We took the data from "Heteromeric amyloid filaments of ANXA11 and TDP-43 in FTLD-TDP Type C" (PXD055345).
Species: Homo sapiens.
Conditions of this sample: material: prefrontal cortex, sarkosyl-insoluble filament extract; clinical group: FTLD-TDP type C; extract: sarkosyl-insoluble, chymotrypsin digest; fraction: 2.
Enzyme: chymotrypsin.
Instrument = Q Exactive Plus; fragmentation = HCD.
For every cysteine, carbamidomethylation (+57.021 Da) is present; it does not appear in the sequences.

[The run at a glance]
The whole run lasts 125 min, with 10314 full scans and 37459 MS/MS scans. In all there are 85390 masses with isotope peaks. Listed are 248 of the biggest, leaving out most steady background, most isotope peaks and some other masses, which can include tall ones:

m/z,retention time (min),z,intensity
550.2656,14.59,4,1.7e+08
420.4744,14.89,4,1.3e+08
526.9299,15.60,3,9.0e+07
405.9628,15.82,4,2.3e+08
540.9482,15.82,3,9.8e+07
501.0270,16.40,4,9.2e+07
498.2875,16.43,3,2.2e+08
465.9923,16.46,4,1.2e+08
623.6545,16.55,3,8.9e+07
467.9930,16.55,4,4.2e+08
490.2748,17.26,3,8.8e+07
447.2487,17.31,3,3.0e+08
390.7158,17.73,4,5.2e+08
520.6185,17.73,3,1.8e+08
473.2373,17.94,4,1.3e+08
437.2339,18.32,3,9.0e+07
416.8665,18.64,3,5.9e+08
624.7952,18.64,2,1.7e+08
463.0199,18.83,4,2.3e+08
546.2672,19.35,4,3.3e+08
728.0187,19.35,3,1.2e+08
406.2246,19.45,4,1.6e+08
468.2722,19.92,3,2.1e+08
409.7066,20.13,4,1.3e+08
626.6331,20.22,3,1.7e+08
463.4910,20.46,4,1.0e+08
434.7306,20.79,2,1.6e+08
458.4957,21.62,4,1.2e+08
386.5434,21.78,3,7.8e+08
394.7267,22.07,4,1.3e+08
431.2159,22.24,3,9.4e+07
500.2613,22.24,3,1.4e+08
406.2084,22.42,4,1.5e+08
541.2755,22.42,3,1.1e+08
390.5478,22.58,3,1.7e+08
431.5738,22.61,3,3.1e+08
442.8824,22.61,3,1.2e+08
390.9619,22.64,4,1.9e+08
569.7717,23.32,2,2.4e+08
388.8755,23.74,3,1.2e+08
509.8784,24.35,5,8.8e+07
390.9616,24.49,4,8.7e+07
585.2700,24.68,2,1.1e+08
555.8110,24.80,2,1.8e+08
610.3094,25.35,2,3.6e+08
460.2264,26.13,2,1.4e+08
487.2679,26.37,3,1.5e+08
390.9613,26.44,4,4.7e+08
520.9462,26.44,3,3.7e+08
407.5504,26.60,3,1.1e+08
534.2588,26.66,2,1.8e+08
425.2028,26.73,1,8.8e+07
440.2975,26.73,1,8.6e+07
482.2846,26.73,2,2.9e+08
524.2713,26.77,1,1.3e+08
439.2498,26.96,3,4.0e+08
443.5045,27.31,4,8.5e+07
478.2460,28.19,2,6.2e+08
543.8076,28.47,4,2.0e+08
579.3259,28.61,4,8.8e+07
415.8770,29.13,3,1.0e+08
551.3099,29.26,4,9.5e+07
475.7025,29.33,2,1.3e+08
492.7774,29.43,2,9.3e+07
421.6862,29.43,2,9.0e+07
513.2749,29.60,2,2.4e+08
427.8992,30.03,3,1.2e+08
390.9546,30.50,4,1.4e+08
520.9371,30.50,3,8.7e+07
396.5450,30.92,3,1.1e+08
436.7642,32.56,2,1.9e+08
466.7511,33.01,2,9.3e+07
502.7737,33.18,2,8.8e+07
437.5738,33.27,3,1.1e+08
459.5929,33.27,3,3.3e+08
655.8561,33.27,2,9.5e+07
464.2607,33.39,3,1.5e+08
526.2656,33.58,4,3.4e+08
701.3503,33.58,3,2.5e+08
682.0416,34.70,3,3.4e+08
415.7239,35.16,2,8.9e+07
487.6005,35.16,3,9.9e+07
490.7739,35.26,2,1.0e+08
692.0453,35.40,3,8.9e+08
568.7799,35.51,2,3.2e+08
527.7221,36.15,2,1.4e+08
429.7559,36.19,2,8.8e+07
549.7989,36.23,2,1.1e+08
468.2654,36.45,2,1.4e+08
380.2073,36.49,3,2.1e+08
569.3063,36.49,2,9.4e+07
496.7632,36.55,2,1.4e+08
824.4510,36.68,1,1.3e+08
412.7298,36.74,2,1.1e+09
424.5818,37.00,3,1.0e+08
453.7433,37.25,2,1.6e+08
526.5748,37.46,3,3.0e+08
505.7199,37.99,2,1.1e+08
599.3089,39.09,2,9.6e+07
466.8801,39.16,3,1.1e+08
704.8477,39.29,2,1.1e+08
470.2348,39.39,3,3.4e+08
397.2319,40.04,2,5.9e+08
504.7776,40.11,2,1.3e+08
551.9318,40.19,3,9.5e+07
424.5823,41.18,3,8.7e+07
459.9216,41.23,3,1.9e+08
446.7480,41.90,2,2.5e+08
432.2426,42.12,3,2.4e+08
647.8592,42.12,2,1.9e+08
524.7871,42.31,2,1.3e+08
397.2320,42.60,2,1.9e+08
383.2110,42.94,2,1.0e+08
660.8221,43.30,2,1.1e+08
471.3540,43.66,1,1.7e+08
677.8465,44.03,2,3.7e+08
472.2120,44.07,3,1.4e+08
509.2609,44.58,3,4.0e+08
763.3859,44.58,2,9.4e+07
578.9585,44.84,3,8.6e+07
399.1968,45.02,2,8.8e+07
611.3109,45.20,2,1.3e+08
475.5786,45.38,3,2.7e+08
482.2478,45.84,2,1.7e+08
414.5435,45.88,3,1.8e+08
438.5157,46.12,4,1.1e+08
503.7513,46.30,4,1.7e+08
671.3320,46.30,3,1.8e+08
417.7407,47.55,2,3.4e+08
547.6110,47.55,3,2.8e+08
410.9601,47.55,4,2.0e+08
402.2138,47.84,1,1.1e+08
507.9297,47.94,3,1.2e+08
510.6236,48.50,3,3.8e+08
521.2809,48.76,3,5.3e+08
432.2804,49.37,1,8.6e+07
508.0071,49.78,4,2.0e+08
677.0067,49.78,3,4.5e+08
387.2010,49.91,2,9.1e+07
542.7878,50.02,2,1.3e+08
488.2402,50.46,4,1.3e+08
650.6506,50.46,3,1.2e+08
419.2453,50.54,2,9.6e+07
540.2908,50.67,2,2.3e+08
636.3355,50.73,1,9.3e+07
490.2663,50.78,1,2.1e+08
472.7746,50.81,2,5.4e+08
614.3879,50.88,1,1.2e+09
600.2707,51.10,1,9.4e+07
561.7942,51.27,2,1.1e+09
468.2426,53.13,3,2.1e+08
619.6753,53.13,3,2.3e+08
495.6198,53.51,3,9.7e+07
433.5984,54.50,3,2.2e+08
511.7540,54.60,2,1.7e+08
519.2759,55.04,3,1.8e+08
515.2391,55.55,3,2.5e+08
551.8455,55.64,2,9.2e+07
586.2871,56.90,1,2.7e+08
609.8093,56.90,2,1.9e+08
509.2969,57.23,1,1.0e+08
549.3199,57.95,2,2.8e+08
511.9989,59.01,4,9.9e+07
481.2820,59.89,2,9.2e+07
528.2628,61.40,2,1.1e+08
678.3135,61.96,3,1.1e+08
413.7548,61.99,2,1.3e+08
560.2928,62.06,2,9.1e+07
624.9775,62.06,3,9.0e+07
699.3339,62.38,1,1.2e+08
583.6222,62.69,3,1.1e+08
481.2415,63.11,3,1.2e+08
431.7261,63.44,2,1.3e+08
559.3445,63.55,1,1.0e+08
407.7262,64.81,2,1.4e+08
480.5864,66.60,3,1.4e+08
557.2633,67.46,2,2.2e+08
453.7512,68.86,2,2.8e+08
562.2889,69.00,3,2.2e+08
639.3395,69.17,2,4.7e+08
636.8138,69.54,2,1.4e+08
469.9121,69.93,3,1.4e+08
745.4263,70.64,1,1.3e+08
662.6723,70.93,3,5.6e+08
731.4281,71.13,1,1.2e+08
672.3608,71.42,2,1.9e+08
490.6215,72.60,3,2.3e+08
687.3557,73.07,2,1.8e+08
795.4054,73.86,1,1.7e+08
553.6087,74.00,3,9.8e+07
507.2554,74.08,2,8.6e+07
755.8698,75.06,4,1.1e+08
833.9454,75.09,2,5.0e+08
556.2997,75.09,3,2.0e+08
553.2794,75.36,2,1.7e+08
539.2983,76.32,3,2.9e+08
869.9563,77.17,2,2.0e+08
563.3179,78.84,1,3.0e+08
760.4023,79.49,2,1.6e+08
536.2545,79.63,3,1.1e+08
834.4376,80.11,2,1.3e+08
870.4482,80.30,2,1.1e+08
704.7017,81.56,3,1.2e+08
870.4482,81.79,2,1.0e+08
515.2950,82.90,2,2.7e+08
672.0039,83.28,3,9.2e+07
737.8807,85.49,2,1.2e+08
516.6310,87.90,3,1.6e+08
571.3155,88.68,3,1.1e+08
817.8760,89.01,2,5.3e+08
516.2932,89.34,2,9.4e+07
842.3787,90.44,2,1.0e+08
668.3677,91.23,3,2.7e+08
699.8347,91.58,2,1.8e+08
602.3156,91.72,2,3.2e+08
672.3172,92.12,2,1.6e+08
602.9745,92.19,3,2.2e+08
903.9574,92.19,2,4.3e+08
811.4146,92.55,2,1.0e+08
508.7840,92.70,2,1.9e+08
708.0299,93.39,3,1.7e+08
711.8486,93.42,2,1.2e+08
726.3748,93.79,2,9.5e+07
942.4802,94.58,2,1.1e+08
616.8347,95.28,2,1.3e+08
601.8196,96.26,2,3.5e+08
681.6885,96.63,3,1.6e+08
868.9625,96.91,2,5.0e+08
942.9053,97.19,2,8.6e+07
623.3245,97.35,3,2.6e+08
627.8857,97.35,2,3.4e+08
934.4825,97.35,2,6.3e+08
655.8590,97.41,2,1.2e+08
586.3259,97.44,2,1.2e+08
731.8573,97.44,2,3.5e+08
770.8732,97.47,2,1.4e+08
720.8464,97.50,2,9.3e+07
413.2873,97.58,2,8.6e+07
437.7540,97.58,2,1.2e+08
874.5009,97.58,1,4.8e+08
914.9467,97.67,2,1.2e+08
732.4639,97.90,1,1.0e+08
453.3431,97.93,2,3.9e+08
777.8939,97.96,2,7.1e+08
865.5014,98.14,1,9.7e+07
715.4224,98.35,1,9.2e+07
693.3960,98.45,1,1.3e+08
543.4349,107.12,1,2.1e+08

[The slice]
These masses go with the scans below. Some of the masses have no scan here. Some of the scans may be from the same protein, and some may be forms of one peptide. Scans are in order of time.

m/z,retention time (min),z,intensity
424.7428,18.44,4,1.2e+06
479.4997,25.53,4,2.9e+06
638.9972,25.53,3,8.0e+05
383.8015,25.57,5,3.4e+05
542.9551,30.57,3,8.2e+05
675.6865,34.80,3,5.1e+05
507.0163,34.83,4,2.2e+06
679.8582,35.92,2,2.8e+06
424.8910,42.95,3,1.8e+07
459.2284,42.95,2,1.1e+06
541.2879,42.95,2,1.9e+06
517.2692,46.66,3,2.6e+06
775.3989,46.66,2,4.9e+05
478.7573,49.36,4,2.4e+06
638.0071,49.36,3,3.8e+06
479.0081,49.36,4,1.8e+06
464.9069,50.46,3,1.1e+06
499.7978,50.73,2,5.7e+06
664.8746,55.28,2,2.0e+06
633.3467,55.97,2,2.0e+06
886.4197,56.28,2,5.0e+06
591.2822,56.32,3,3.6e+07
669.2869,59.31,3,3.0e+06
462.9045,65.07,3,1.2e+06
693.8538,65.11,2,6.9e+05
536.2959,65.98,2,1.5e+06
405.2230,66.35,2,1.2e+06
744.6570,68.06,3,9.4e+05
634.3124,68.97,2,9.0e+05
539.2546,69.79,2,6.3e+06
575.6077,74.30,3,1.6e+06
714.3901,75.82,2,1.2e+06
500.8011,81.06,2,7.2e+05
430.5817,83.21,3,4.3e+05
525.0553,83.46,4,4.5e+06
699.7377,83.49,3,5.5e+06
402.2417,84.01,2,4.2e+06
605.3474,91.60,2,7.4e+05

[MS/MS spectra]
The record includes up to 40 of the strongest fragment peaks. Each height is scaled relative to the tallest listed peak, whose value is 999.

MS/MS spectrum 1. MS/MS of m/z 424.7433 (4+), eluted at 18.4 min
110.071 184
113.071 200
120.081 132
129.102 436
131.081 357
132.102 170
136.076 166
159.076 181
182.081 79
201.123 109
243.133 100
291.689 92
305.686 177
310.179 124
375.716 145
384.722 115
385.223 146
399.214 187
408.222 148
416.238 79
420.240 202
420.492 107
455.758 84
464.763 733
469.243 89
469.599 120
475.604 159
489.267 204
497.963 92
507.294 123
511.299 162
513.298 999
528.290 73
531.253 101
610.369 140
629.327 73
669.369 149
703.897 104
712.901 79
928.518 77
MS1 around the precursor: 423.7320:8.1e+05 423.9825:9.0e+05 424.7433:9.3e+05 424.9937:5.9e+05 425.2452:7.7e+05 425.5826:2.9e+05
ID: GTPREKVPAGRSKAEL [strong, 90%]
Annotated peaks: 132.10 y1+; 416.24 y8++; 928.52 y9+; 464.76 y9++; 310.18 y9+++; 513.30 y14+++; 385.22 y14++++; 159.08 b2+; 669.37 b6+; 384.72 b7++; 243.13 y2-H2O+; 455.76 y9-H2O++; 375.72 b7-H2O++; 131.08 a2+; 420.24 parent-H2O++++; 511.30 int PREK; 610.37 int PREKV; 420.49 parent-H2O++++ isotope

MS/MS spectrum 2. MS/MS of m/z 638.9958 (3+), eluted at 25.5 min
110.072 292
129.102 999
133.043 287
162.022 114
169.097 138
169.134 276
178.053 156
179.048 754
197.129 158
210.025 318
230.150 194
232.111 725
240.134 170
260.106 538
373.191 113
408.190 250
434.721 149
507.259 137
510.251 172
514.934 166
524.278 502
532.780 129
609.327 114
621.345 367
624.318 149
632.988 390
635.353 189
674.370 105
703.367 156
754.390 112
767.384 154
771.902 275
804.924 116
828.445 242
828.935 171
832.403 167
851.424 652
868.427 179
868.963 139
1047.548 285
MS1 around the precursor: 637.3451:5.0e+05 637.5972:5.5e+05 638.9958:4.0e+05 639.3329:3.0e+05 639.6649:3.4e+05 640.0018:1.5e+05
ID: CVLHEKTPVSEKVTKC [very strong, 99%]
Annotated peaks: 179.05 y1+; 408.19 y3+; 507.26 y4+; 635.35 y5+; 851.42 y7+; 1047.55 y9+; 524.28 y9++; 703.37 y12++; 771.90 y13++; 514.93 y13+++; 828.45 y14++; 260.11 b2+; 373.19 b3+; 510.25 b4+; 767.38 b6+; 868.43 b7+; 434.72 b7++; 532.78 b9++; 754.39 b13++; 804.92 b14++; 868.96 b15++; 133.04 a1+; 232.11 a2+; 632.99 parent-H2O+++; 169.13 int PV-CO; 197.13 int PV; 230.15 int KT; 110.07 immonium H

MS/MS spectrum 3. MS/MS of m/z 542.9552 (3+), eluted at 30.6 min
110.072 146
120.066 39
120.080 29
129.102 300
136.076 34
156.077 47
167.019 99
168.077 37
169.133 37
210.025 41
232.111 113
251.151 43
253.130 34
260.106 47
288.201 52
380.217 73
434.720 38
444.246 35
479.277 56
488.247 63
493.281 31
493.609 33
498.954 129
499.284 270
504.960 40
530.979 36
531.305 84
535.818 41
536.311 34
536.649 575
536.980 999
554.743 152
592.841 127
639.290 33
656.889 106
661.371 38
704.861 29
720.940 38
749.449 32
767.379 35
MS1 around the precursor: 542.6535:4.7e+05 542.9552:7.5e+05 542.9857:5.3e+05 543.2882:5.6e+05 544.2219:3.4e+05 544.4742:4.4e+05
Compared with scan 2, the neutral mass is about 288.12 Da lighter. Recurring here: that scan's b2+, b6+ and b7++. Moved by the same mass, divided by the ion's charge: scan 2's y3+ to 120.07 (y1+ here), y9++ to 380.22 (y7++ here).
ID: CVLHEKTPVSEKVT [strong, 90%]
Annotated peaks: 120.07 y1+; 380.22 y7++; 260.11 b2+; 639.29 b5+; 767.38 b6+; 434.72 b7++; 704.86 b12++; 232.11 a2+; 110.07 immonium H

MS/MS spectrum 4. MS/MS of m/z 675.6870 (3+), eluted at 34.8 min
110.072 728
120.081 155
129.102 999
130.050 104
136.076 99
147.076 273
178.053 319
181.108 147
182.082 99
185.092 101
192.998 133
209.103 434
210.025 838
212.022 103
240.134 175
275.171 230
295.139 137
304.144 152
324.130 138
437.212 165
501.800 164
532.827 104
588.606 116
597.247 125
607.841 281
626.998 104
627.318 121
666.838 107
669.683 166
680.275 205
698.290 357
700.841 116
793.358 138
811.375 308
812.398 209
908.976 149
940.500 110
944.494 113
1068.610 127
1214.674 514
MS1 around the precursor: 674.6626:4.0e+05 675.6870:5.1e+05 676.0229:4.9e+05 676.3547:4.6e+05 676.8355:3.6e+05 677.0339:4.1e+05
ID: HADICTLPDTEKQIKKQ [very strong, 99%]
Annotated peaks: 147.08 y1+; 275.17 y2+; 501.80 y8++; 1214.67 y10+; 607.84 y10++; 908.98 y15++; 944.49 y16++; 209.10 b2+; 324.13 b3+; 437.21 b4+; 597.25 b5+; 698.29 b6+; 811.38 b7+; 130.05 y1-NH3+; 680.28 b6-H2O+; 793.36 b7-H2O+; 181.11 a2+; 669.68 parent-H2O+++; 110.07 immonium H

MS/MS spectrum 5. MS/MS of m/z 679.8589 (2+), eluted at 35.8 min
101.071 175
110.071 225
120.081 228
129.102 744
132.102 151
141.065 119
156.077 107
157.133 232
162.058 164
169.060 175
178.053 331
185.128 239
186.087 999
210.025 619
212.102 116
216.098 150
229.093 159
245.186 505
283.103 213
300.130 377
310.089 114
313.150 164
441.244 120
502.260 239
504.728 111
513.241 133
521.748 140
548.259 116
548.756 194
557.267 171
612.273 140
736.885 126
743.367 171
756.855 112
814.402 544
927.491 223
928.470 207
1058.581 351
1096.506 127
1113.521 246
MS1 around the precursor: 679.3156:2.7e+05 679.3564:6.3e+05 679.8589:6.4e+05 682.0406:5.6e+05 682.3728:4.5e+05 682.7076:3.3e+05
ID: ANNPSQKSSQALL as its M+1 isotope [very strong, 99%]
Annotated peaks: 132.10 y1+; 245.19 y2+; 1058.58 y10+; 186.09 b2+; 300.13 b3+; 612.27 b6+; 521.75 b10++; 1113.52 b11+; 557.27 b11++; 169.06 b2-NH3+; 283.10 b3-NH3+; 1096.51 b11-NH3+; 548.26 b11-H2O++; 548.76 b11-NH3++; 157.13 int AL-CO; 185.13 int AL; 212.10 int NP; 216.10 int SQ; 229.09 int NN; 313.15 int PSQ; 441.24 int PSQK; 101.07 immonium Q

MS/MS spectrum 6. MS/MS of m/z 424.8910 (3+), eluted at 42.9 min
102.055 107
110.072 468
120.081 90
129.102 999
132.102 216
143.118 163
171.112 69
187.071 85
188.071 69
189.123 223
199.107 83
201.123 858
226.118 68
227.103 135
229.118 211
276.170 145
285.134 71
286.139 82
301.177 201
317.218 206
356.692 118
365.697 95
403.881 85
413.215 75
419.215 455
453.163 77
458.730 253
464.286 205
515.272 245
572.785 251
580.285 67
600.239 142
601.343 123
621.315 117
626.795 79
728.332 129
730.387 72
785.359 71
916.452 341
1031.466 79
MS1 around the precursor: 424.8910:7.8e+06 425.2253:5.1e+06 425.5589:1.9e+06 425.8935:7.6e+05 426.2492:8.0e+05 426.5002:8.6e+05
ID: KDLGEEHFKGL [very strong, 99%]
Annotated peaks: 132.10 y1+; 189.12 y2+; 317.22 y3+; 464.29 y4+; 601.34 y5+; 301.18 y5++; 730.39 y6+; 365.70 y6++; 916.45 y8+; 458.73 y8++; 515.27 y9++; 572.79 y10++; 171.11 y2-H2O+; 356.69 y6-H2O++; 226.12 b2-H2O+; 227.10 b2-NH3+; 199.11 b4-NH3++; 419.22 parent-NH3+++; 187.07 int GE; 201.12 int DL-CO; 229.12 int DL; 276.17 int FK; 285.13 int HF; 286.14 int DLG; 102.06 immonium E; 110.07 immonium H; 120.08 immonium F

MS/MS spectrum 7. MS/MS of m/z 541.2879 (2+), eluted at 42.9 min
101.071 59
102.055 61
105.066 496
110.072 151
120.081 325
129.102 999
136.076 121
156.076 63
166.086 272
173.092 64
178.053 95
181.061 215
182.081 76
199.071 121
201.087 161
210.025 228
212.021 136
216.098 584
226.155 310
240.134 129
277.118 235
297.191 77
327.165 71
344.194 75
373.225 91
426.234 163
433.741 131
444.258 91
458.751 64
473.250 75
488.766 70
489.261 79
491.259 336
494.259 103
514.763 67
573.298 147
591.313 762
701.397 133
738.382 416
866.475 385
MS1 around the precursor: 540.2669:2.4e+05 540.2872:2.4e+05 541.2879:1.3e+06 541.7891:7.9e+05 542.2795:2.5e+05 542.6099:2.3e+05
ID: SQKFPKAEF [very strong, 99%]
Annotated peaks: 166.09 y1+; 494.26 y4+; 591.31 y5+; 738.38 y6+; 866.48 y7+; 433.74 y7++; 216.10 b2+; 344.19 b3+; 491.26 b4+; 458.75 b8++; 277.12 y2-H2O+; 573.30 y5-H2O+; 488.77 y8-H2O++; 489.26 y8-NH3++; 199.07 b2-NH3+; 327.17 b3-NH3+; 473.25 b4-H2O+; 173.09 int AE-CO; 201.09 int AE; 226.16 int PK; 297.19 int PKA; 373.23 int KFP; 426.23 int PKAE; 444.26 int FPKA; 101.07 immonium Q; 102.06 immonium E; 120.08 immonium F

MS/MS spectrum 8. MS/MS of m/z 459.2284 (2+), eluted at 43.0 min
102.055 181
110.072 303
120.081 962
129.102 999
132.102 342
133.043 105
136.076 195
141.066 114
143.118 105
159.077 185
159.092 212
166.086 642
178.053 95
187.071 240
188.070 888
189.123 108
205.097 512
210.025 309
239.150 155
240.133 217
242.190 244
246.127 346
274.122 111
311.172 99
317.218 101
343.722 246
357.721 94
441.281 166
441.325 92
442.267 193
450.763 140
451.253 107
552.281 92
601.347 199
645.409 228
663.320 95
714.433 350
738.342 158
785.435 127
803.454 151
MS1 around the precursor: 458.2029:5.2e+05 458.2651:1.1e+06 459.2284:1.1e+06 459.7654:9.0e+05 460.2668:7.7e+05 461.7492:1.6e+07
ID: GEEHFKGL as its M+1 isotope [moderate, 80%]
Annotated peaks: 132.10 y1+; 189.12 y2+; 317.22 y3+; 601.35 y5+; 187.07 b2+; 159.08 a2+; 102.06 immonium E; 110.07 immonium H; 120.08 immonium F

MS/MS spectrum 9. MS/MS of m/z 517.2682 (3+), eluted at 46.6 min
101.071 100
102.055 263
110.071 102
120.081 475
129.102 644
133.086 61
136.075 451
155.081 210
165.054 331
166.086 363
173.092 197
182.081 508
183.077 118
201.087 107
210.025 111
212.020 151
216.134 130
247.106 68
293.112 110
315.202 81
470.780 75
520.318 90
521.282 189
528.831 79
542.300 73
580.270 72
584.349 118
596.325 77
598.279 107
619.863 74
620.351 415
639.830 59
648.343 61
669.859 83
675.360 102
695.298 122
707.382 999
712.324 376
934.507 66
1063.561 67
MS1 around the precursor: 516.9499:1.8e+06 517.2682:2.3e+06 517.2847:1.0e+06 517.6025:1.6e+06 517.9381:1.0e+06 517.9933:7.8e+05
ID: EASAKENISVRQAF [very strong, 99%]
Annotated peaks: 166.09 y1+; 521.28 y4+; 620.35 y5+; 707.38 y6+; 934.51 y8+; 596.33 y10++; 675.36 y12++; 201.09 b2+; 183.08 b2-H2O+; 598.28 b6-H2O+; 712.32 b7-H2O+; 648.34 b12-H2O++; 102.06 a1+; 173.09 a2+; 101.07 immonium Q; 120.08 immonium F

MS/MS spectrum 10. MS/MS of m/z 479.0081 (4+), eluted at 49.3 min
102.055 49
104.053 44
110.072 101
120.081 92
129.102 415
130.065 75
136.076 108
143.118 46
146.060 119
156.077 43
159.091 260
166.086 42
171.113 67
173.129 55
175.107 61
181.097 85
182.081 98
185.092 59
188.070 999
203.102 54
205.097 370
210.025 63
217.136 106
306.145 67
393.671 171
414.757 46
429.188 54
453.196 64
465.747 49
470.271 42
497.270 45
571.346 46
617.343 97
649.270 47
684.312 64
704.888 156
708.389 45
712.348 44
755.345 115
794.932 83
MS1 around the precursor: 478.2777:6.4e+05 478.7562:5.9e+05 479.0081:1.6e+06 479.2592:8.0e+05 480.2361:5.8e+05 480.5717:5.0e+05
ID: KLETVKEKPPEEPTTW as its M+1 isotope [strong, 90%]
Annotated peaks: 205.10 y1+; 306.15 y2+; 571.35 b5+; 704.89 b12++; 712.35 y12-NH3++; 470.27 b8-NH3++; 794.93 b14-H2O++; 453.20 int PPEE; 102.06 immonium E; 159.09 immonium W

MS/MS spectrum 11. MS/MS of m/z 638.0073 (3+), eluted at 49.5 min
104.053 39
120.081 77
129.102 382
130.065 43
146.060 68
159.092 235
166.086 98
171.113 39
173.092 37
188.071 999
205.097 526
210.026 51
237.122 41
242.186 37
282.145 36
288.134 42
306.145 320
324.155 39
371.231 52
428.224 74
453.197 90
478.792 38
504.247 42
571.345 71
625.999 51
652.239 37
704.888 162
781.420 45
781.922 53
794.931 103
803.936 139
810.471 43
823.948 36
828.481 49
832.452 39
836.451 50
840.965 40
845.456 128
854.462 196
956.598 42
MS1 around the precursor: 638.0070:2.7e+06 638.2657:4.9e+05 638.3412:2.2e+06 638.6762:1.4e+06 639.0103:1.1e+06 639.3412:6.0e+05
ID: KLETVKEKPPEEPTTW [very strong, 99%]
Annotated peaks: 205.10 y1+; 306.15 y2+; 504.25 y4+; 242.19 b2+; 371.23 b3+; 571.35 b5+; 828.48 b7+; 478.79 b8++; 704.89 b12++; 803.94 b14++; 854.46 b15++; 288.13 y2-H2O+; 810.47 b7-H2O+; 794.93 b14-H2O++; 845.46 b15-H2O++; 324.16 int PPE; 453.20 int PPEE; 159.09 immonium W

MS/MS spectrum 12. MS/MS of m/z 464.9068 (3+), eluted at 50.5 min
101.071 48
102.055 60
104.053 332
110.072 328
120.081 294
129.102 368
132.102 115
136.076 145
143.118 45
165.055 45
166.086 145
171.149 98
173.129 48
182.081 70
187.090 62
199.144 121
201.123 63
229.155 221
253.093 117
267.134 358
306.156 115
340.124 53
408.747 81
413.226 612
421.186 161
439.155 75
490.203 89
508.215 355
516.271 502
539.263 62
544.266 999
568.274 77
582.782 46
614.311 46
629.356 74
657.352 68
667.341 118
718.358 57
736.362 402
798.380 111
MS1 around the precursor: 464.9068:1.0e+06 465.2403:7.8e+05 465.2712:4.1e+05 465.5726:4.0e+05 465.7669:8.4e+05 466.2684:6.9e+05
ID: RAANMIPAHDSPL [very strong, 99%]
Annotated peaks: 132.10 y1+; 229.16 y2+; 568.27 y5+; 736.36 y7+; 413.23 b4+; 544.27 b5+; 657.35 b6+; 539.26 b10++; 582.78 b11++; 718.36 y7-H2O+; 516.27 a5+; 629.36 a6+; 253.09 int HD; 306.16 int PAH; 340.12 int HDS; 421.19 int PAHD; 508.22 int PAHDS; 104.05 immonium M; 110.07 immonium H

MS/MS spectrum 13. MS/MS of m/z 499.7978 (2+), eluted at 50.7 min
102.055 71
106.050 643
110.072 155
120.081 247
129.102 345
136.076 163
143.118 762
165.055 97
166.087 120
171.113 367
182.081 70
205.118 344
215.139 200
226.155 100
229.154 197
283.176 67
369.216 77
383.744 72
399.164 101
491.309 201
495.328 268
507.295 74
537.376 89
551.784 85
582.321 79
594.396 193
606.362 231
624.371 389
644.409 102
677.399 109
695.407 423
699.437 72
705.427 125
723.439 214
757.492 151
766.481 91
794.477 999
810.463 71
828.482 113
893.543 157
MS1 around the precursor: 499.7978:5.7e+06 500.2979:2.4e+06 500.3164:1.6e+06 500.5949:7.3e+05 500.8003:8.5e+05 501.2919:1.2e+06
ID: AVEGPKLVVS [very strong, 99%]
Annotated peaks: 106.05 y1+; 205.12 y2+; 699.44 y7+; 828.48 y8+; 171.11 b2+; 582.32 b6+; 695.41 b7+; 794.48 b8+; 893.54 b9+; 677.40 b7-H2O+; 143.12 a2+; 766.48 a8+; 226.16 int PK; 283.18 int GPK; 537.38 int PKLVV; 102.06 immonium E

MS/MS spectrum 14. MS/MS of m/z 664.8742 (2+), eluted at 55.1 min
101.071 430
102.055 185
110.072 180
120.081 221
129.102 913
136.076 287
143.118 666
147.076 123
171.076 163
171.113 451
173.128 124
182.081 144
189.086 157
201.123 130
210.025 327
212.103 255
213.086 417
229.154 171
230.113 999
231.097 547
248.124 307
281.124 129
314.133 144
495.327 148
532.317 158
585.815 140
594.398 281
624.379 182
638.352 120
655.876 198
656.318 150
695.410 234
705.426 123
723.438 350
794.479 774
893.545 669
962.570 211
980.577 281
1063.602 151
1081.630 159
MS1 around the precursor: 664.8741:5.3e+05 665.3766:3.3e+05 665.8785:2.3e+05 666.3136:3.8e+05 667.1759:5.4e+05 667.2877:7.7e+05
Against scan 13, this peptide measures about 330.15 Da heavier. The peaks in common include that scan's b2+, b7+, b8+ and b9+.
ID: AVEGPKLVVSTQT [very strong, 99%]
Annotated peaks: 248.12 y2+; 171.11 b2+; 695.41 b7+; 794.48 b8+; 893.55 b9+; 980.58 b10+; 1081.63 b11+; 102.06 y1-H2O+; 230.11 y2-H2O+; 231.10 y2-NH3+; 962.57 b10-H2O+; 143.12 a2+; 171.08 int ST-H2O; 189.09 int ST; 101.07 immonium Q

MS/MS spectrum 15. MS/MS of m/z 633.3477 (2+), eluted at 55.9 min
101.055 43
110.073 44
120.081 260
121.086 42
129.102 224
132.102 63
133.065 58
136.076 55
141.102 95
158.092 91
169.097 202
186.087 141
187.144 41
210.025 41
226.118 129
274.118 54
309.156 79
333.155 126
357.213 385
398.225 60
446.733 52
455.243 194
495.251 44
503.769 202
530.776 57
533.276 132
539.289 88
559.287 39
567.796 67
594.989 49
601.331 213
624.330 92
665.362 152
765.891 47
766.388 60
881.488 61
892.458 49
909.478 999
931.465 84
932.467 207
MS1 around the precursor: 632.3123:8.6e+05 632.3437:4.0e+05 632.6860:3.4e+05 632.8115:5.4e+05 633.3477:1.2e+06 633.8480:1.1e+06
ID: TIRETPPNPAGL [very strong, 99%]
Annotated peaks: 132.10 y1+; 357.21 y4+; 665.36 y7+; 601.33 b5+; 398.23 b7++; 909.48 b8+; 455.24 b8++; 503.77 b9++; 539.29 b10++; 567.80 b11++; 892.46 b8-NH3+; 446.73 b8-NH3++; 495.25 b9-NH3++; 530.78 b10-NH3++; 559.29 b11-NH3++; 187.14 a2+; 881.49 a8+; 141.10 int PA-CO; 169.10 int PA; 226.12 int PAG; 309.16 int PPN

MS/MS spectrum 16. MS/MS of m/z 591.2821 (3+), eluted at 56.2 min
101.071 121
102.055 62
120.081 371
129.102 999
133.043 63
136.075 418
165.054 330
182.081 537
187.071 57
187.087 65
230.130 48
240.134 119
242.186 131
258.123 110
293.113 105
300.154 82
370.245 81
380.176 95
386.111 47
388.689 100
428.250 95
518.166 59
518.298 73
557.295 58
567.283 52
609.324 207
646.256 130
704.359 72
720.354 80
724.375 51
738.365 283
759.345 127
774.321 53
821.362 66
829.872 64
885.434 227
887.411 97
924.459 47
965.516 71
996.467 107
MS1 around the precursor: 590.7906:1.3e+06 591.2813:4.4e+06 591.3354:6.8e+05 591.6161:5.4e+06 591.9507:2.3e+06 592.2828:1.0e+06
ID: IKQNCDQFEKLGEY [very strong, 99%]
Annotated peaks: 182.08 y1+; 609.32 y5+; 738.37 y6+; 885.43 y7+; 829.87 y13++; 242.19 b2+; 370.25 b3+; 759.35 b6+; 380.18 b6++; 887.41 b7+; 293.11 y2-H2O+; 720.35 y6-H2O+; 996.47 y8-NH3+; 821.36 y13-NH3++; 187.07 int GE; 300.15 int LGE; 428.25 int EKLG; 518.17 int QNCD; 518.30 int FEKL; 101.07 immonium Q; 102.06 immonium E; 120.08 immonium F; 133.04 immonium C(cam); 136.08 immonium Y

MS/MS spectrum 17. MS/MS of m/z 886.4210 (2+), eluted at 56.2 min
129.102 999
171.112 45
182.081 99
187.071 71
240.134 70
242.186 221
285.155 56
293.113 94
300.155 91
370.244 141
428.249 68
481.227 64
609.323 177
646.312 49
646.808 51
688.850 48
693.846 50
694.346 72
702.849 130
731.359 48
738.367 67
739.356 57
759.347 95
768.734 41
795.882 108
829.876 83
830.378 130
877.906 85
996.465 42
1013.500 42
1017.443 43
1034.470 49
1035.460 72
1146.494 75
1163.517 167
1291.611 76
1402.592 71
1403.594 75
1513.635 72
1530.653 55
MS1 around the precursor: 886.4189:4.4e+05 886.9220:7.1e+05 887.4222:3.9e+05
The same neutral mass as scan 16, at another charge and at about the same time. The peaks in common include that scan's b2+, b3+, b6+, y1+, y5+, y6+ and y13++.
ID: IKQNCDQFEKLGEY [very strong, 99%]
Annotated peaks: 182.08 y1+; 481.23 y4+; 609.32 y5+; 738.37 y6+; 1013.50 y8+; 1402.59 y11+; 1530.65 y12+; 829.88 y13++; 242.19 b2+; 370.24 b3+; 759.35 b6+; 1034.47 b8+; 1163.52 b9+; 1291.61 b10+; 646.31 b10++; 702.85 b11++; 731.36 b12++; 795.88 b13++; 293.11 y2-H2O+; 996.47 y8-NH3+; 1513.64 y12-NH3+; 1017.44 b8-NH3+; 1146.49 b9-NH3+; 693.85 b11-H2O++; 877.91 parent-NH3++; 171.11 int LG; 187.07 int GE; 300.16 int LGE; 428.25 int EKLG; 646.81 b10++ isotope; 694.35 b11-H2O++ isotope; 830.38 y13++ isotope; 1403.59 y11+ isotope

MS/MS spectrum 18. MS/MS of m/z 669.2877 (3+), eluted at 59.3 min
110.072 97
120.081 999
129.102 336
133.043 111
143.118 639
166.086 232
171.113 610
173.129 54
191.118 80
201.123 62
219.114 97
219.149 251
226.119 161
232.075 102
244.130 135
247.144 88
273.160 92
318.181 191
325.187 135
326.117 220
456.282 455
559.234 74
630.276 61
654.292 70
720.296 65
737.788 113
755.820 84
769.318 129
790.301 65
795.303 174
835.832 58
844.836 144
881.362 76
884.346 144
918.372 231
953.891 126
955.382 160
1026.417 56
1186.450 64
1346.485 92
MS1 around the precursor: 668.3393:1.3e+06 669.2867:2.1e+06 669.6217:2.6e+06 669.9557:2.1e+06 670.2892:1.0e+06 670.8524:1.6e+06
ID: VAFVDKCCAADDKEACF [very strong, 99%]
Annotated peaks: 166.09 y1+; 326.12 y2+; 654.29 y5+; 769.32 y6+; 884.35 y7+; 955.38 y8+; 1026.42 y9+; 1186.45 y10+; 1346.49 y11+; 737.79 y12++; 795.30 y13++; 844.84 y14++; 918.37 y15++; 953.89 y16++; 171.11 b2+; 318.18 b3+; 835.83 y14-H2O++; 143.12 a2+; 191.12 int AF-CO; 219.11 int AF; 219.15 int FV-CO; 232.08 int CA; 244.13 int DK; 247.14 int FV; 120.08 immonium F; 133.04 immonium C(cam)

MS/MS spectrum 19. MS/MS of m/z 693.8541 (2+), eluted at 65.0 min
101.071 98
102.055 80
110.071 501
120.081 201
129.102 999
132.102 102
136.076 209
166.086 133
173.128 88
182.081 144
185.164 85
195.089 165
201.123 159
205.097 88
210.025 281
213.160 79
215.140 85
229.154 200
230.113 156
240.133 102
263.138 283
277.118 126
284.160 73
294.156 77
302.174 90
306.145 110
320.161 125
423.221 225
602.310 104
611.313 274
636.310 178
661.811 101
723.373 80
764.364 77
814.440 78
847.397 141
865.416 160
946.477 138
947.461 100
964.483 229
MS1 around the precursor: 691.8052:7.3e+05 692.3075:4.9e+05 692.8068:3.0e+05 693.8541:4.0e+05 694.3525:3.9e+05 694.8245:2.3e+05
ID: HGVNLDQTVKEF [very strong, 99%]
Annotated peaks: 166.09 y1+; 423.22 y3+; 195.09 b2+; 294.16 b3+; 636.31 b6+; 764.36 b7+; 865.42 b8+; 964.48 b9+; 611.31 b11++; 277.12 y2-H2O+; 847.40 b8-H2O+; 946.48 b9-H2O+; 947.46 b9-NH3+; 602.31 b11-H2O++; 173.13 int TV-CO; 201.12 int TV; 230.11 int QT; 101.07 immonium Q; 102.06 immonium E; 110.07 immonium H; 120.08 immonium F

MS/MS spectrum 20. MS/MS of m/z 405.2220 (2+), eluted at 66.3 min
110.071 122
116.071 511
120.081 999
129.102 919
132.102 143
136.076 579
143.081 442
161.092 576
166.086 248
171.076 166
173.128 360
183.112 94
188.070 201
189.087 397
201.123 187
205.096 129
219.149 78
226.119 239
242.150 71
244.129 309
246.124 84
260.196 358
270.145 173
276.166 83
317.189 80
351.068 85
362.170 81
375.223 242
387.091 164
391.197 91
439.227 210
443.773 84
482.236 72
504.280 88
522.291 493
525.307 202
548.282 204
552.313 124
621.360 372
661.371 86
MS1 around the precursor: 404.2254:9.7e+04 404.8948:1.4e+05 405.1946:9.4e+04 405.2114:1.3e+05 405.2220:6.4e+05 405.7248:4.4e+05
ID: STVFDKL [strong, 95%]
Annotated peaks: 132.10 y1+; 260.20 y2+; 375.22 y3+; 522.29 y4+; 621.36 y5+; 189.09 b2+; 504.28 y4-H2O+; 171.08 b2-H2O+; 270.15 b3-H2O+; 161.09 a2+; 362.17 int VFD; 391.20 int FDK; 120.08 immonium F

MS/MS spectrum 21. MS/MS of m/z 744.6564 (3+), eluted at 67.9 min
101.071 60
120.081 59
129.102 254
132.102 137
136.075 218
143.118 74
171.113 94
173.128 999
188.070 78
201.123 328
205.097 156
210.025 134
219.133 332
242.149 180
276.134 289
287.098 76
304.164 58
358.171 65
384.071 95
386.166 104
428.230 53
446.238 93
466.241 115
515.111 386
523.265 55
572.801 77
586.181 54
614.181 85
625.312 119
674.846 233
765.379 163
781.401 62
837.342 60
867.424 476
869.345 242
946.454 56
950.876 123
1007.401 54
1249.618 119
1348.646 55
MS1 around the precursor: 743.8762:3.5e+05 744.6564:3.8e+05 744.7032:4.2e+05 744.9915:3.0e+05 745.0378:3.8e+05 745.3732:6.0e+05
ID: CTKPESERM[+15.9949]PCTEDYLSL [weak, 60%]
Annotated peaks: 132.10 y1+; 219.13 y2+; 869.35 b14++; 950.88 b15++; 201.12 y2-H2O+; 136.08 immonium Y

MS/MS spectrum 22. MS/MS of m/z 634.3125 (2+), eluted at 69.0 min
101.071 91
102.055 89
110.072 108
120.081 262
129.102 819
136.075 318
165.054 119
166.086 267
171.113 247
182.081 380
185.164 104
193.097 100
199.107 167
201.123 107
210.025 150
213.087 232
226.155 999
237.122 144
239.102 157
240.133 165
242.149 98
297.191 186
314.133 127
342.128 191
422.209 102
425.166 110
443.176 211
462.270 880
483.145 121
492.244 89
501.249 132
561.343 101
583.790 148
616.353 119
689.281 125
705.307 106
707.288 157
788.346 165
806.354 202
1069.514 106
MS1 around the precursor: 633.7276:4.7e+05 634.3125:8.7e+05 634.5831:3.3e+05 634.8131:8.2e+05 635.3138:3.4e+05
ID: TPDETYVPKAF [very strong, 99%]
Annotated peaks: 166.09 y1+; 237.12 y2+; 462.27 y4+; 561.34 y5+; 1069.51 y9+; 583.79 y10++; 199.11 b2+; 314.13 b3+; 443.18 b4+; 707.29 b6+; 806.35 b7+; 425.17 b4-H2O+; 689.28 b6-H2O+; 788.35 b7-H2O+; 171.11 a2+; 213.09 int PD; 226.16 int PK; 297.19 int PKA; 342.13 int PDE; 705.31 int PDETYV; 102.06 immonium E; 120.08 immonium F; 136.08 immonium Y

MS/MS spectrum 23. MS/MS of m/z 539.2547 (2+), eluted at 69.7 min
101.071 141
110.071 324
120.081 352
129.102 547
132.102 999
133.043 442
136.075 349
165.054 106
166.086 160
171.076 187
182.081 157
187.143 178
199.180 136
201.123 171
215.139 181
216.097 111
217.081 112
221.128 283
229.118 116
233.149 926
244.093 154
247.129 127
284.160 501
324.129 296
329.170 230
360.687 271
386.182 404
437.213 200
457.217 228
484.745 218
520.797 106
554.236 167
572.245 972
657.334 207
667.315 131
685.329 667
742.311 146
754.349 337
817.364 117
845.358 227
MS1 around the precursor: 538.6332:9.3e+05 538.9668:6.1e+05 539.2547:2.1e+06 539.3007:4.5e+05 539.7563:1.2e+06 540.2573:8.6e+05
ID: TFHADICTL [very strong, 99%]
Annotated peaks: 132.10 y1+; 233.15 y2+; 386.18 b3+; 457.22 b4+; 572.25 b5+; 685.33 b6+; 845.36 b7+; 215.14 y2-H2O+; 554.24 b5-H2O+; 667.32 b6-H2O+; 221.13 a2+; 657.33 a6+; 817.36 a7+; 201.12 int DI-CO; 229.12 int DI; 324.13 int HAD; 437.21 int HADI; 110.07 immonium H; 120.08 immonium F; 133.04 immonium C(cam)

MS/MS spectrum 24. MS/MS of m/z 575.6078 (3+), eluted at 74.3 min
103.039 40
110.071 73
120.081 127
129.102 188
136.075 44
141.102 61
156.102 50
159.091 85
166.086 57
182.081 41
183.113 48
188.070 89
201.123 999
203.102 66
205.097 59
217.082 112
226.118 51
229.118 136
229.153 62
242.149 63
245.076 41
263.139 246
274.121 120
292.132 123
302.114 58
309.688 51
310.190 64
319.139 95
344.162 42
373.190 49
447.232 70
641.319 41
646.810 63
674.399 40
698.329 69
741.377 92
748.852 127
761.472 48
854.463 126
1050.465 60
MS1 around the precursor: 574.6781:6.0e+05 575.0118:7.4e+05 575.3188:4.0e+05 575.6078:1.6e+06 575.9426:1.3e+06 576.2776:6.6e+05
ID: DITDEDSFQKVKNW [strong, 90%]
Annotated peaks: 205.10 y1+; 319.14 y2+; 447.23 y3+; 674.40 y5+; 698.33 y11++; 748.85 y12++; 229.12 b2+; 302.11 y2-NH3+; 201.12 a2+; 217.08 int TD; 245.08 int DE; 120.08 immonium F; 159.09 immonium W

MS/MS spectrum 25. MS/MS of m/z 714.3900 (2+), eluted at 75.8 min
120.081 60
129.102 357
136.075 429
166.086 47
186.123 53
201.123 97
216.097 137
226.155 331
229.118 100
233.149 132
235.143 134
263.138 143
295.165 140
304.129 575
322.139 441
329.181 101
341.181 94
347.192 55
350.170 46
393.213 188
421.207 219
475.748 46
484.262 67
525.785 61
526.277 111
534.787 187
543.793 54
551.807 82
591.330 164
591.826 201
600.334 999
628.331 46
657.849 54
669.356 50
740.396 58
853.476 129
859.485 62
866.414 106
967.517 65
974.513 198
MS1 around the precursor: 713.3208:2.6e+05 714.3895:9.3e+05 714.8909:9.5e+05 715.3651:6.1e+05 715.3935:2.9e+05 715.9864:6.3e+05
ID: IDPKDAEKAINTL [strong, 90%] / PKDAQLSLNTLDL [very weak, 10%]
The evidence is split between these peptides.
Annotated peaks (top candidate): 233.15 y2+; 347.19 y3+; 859.49 y8+; 974.51 y9+; 551.81 y10++; 600.33 y11++; 657.85 y12++; 229.12 b2+; 329.18 y3-H2O+; 591.33 y11-H2O++; 591.83 y11-NH3++; 475.75 b9-H2O++; 201.12 a2+; 341.18 int DPK; 669.36 int PKDAEK

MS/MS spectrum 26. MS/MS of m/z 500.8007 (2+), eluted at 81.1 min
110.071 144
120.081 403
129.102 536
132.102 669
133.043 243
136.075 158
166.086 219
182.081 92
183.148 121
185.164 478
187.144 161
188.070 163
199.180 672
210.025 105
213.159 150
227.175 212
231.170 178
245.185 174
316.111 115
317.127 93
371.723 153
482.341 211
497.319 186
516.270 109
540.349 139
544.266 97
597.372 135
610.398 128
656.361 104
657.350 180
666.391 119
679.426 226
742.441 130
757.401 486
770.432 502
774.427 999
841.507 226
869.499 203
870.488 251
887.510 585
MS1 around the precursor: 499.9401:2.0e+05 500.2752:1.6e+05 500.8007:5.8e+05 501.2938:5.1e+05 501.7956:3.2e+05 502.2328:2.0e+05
ID: ILNRLCVL [very strong, 99%]
Annotated peaks: 132.10 y1+; 231.17 y2+; 774.43 y6+; 887.51 y7+; 227.18 b2+; 497.32 b4+; 610.40 b5+; 770.43 b6+; 869.50 b7+; 213.16 y2-H2O+; 757.40 y6-NH3+; 870.49 y7-NH3+; 199.18 a2+; 742.44 a6+; 841.51 a7+; 544.27 int NRLC; 133.04 immonium C(cam)

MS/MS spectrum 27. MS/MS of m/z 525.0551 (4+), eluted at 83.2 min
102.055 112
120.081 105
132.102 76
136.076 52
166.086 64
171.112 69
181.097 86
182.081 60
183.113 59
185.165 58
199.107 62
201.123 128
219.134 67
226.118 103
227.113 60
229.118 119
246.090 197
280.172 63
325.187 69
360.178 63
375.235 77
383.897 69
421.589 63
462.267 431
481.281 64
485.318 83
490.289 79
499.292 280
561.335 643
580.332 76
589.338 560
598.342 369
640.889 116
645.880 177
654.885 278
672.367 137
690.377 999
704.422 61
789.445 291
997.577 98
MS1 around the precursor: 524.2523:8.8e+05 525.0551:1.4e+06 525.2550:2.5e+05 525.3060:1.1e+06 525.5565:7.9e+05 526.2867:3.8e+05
ID: TRKVPQVSTPTLVEVSRSL [very strong, 99%]
Annotated peaks: 132.10 y1+; 219.13 y2+; 375.24 y3+; 462.27 y4+; 561.34 y5+; 690.38 y6+; 789.45 y7+; 485.32 b4+; 997.58 b9+; 499.29 b9++; 598.34 b11++; 654.89 b12++; 704.42 b13++; 201.12 y2-H2O+; 672.37 y6-H2O+; 490.29 b9-H2O++; 589.34 b11-H2O++; 645.88 b12-H2O++; 171.11 int TP-CO; 181.10 int TP-H2O; 199.11 int TP; 226.12 int PQ; 229.12 int VE; 325.19 int VPQ; 102.06 immonium E

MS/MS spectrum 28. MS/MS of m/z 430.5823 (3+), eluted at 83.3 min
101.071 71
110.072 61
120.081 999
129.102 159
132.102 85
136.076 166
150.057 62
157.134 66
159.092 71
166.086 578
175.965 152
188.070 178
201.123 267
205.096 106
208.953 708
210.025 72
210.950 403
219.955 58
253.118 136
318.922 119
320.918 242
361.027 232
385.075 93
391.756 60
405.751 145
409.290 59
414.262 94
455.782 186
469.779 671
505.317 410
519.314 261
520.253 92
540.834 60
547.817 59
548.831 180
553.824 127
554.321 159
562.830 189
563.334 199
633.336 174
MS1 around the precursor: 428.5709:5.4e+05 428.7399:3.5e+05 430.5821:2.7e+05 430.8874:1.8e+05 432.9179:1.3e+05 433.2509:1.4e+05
ID: RLGDRVLQVSF [strong, 90%]
Annotated peaks: 166.09 y1+; 253.12 y2+; 405.75 b7++; 469.78 b8++; 519.31 b9++; 562.83 b10++; 553.82 b10-H2O++; 554.32 b10-NH3++; 101.07 immonium Q; 120.08 immonium F; 563.33 b10++ isotope

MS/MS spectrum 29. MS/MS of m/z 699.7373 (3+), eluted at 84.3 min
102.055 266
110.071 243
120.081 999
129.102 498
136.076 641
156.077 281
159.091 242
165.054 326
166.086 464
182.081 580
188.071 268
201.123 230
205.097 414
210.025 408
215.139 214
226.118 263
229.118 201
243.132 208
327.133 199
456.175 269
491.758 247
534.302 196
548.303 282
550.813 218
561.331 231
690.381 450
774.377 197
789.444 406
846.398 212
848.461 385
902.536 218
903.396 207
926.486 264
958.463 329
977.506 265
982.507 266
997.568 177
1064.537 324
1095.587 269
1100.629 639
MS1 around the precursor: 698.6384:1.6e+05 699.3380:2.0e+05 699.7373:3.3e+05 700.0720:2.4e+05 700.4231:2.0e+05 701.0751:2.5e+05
Same neutral mass as scan 27, at another charge. Recurring here: that scan's b9+, y5+, y6+ and y7+.
ID: TRKVPQVSTPTLVEVSRSL [strong, 90%]
Annotated peaks: 561.33 y5+; 690.38 y6+; 789.44 y7+; 902.54 y8+; 1100.63 y10+; 550.81 y10++; 997.57 b9+; 201.12 y2-H2O+; 102.06 immonium E

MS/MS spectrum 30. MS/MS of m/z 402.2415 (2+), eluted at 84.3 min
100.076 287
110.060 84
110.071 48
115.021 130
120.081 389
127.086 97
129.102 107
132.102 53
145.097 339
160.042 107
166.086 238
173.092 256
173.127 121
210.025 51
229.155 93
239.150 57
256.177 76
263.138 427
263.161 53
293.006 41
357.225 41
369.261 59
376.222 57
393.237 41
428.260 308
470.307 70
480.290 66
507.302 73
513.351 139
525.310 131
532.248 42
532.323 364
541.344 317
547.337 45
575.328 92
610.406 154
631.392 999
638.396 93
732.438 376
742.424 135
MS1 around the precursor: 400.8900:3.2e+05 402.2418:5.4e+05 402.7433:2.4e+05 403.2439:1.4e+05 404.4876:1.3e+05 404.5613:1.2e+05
ID: ATVRLPF [strong, 95%]
Annotated peaks: 166.09 y1+; 263.14 y2+; 376.22 y3+; 532.32 y4+; 631.39 y5+; 732.44 y6+; 173.09 b2+; 428.26 b4+; 541.34 b5+; 638.40 b6+; 145.10 a2+; 513.35 a5+; 610.41 a6+; 393.24 parent-H2O++; 256.18 int VR; 357.23 int TVR; 369.26 int VRL; 470.31 int TVRL; 120.08 immonium F

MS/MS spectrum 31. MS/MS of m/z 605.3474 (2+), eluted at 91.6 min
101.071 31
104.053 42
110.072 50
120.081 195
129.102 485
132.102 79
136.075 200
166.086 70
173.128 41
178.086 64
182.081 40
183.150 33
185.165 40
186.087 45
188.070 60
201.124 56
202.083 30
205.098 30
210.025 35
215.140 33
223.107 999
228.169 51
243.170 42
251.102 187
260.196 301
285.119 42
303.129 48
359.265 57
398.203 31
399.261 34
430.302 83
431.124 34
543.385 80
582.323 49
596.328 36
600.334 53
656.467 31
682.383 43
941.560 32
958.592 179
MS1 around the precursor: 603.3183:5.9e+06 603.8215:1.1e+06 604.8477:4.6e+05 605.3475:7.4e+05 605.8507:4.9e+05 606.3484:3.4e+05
ID: SYSNTILAVKL as its M+1 isotope [very strong, 99%]
Annotated peaks: 132.10 y1+; 260.20 y2+; 359.27 y3+; 430.30 y4+; 543.39 y5+; 656.47 y6+; 958.59 y9+; 251.10 b2+; 243.17 y2-NH3+; 941.56 y9-NH3+; 223.11 a2+; 596.33 parent-NH3++; 202.08 int SN; 215.14 int TI; 228.17 int VK; 285.12 int SNT-H2O; 303.13 int SNT; 399.26 int TILA; 136.08 immonium Y

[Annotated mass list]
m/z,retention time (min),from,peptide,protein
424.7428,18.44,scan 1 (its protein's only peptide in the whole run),GTPREKVPAGRSKAEL,EIF2B4 (rests on one peptide)
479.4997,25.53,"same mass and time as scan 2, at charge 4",CVLHEKTPVSEKVTKC,"ALB of Bos taurus, a contaminant"
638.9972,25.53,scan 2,CVLHEKTPVSEKVTKC,"ALB of Bos taurus, a contaminant"
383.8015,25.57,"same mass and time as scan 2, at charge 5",CVLHEKTPVSEKVTKC,"ALB of Bos taurus, a contaminant"
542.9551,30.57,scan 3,CVLHEKTPVSEKVT,"ALB of Bos taurus, a contaminant"
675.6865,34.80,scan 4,HADICTLPDTEKQIKKQ,"ALB of Bos taurus, a contaminant"
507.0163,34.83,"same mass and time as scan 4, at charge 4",HADICTLPDTEKQIKKQ,"ALB of Bos taurus, a contaminant"
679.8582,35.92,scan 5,ANNPSQKSSQALL as its M+1 isotope,ELAVL4
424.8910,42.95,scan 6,KDLGEEHFKGL,"ALB of Bos taurus, a contaminant"
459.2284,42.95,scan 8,GEEHFKGL as its M+1 isotope (uncertain),"ALB of Bos taurus, a contaminant, if the peptide is right"
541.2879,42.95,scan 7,SQKFPKAEF,"ALB of Bos taurus, a contaminant"
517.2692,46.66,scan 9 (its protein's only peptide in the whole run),EASAKENISVRQAF,RAB3B (rests on one peptide)
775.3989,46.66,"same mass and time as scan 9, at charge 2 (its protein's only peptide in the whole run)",EASAKENISVRQAF,RAB3B (rests on one peptide)
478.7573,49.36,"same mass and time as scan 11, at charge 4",KLETVKEKPPEEPTTW,WIPI2
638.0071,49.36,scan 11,KLETVKEKPPEEPTTW,WIPI2
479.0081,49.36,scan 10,KLETVKEKPPEEPTTW as its M+1 isotope,WIPI2
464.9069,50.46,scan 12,RAANMIPAHDSPL,WIPI2
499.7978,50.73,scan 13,AVEGPKLVVS,"ALB of Bos taurus, a contaminant"
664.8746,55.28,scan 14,AVEGPKLVVSTQT,"ALB of Bos taurus, a contaminant"
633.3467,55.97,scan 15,TIRETPPNPAGL,WIPI2
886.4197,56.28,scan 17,IKQNCDQFEKLGEY,"ALB of Bos taurus, a contaminant"
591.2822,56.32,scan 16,IKQNCDQFEKLGEY,"ALB of Bos taurus, a contaminant"
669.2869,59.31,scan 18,VAFVDKCCAADDKEACF,"ALB of Bos taurus, a contaminant"
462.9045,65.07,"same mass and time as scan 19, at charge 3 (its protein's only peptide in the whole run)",HGVNLDQTVKEF,C2orf76 (rests on one peptide)
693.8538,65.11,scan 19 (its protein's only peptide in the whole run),HGVNLDQTVKEF,C2orf76 (rests on one peptide)
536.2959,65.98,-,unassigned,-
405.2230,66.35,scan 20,STVFDKL,"ALB of Bos taurus, a contaminant"
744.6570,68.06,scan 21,CTKPESERM[+15.9949]PCTEDYLSL (uncertain),"ALB of Bos taurus, a contaminant, if the peptide is right"
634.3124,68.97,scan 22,TPDETYVPKAF,"ALB of Bos taurus, a contaminant"
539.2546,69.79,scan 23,TFHADICTL,"ALB of Bos taurus, a contaminant"
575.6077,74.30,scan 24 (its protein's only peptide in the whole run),DITDEDSFQKVKNW,RAB21 (rests on one peptide)
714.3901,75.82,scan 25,IDPKDAEKAINTL,ELAVL4 (or a close relative)
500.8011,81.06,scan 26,ILNRLCVL,"ALB of Bos taurus, a contaminant"
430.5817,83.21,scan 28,RLGDRVLQVSF,ELAVL4 (or a close relative)
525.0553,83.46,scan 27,TRKVPQVSTPTLVEVSRSL,"ALB of Bos taurus, a contaminant"
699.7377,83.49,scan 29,TRKVPQVSTPTLVEVSRSL,"ALB of Bos taurus, a contaminant"
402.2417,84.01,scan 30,ATVRLPF,WIPI2
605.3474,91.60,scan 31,SYSNTILAVKL as its M+1 isotope,WIPI2

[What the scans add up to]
- Scans 2, 3, 4, 6, 7, 13, 14, 16, 17, 18, 20, 22, 23, 26, 27 and 29: 14 peptides of Albumin (ALB, P02769, Bos taurus), a common contaminant. These scans cover residues 36-46, 243-251, 394-400, 411-424, 435-453, 479-499, 515-525, 531-549 and 575-604 of its 607 residues. Scans 8 and 21 may belong here too.
- Scans 5, 25 and 28: 3 peptides of ELAV-like protein 4 (ELAVL4, P26378). These scans cover residues 100-112, 215-227 and 367-377 of its 385 residues. 2 of the peptides could also come from a close relative.
- Scans 10, 11, 12, 15, 30 and 31: 5 peptides of WD repeat domain phosphoinositide-interacting protein 2 (WIPI2, Q9Y4P8). These scans cover residues 114-124, 150-161, 193-205, 276-291 and 321-327 of its 454 residues.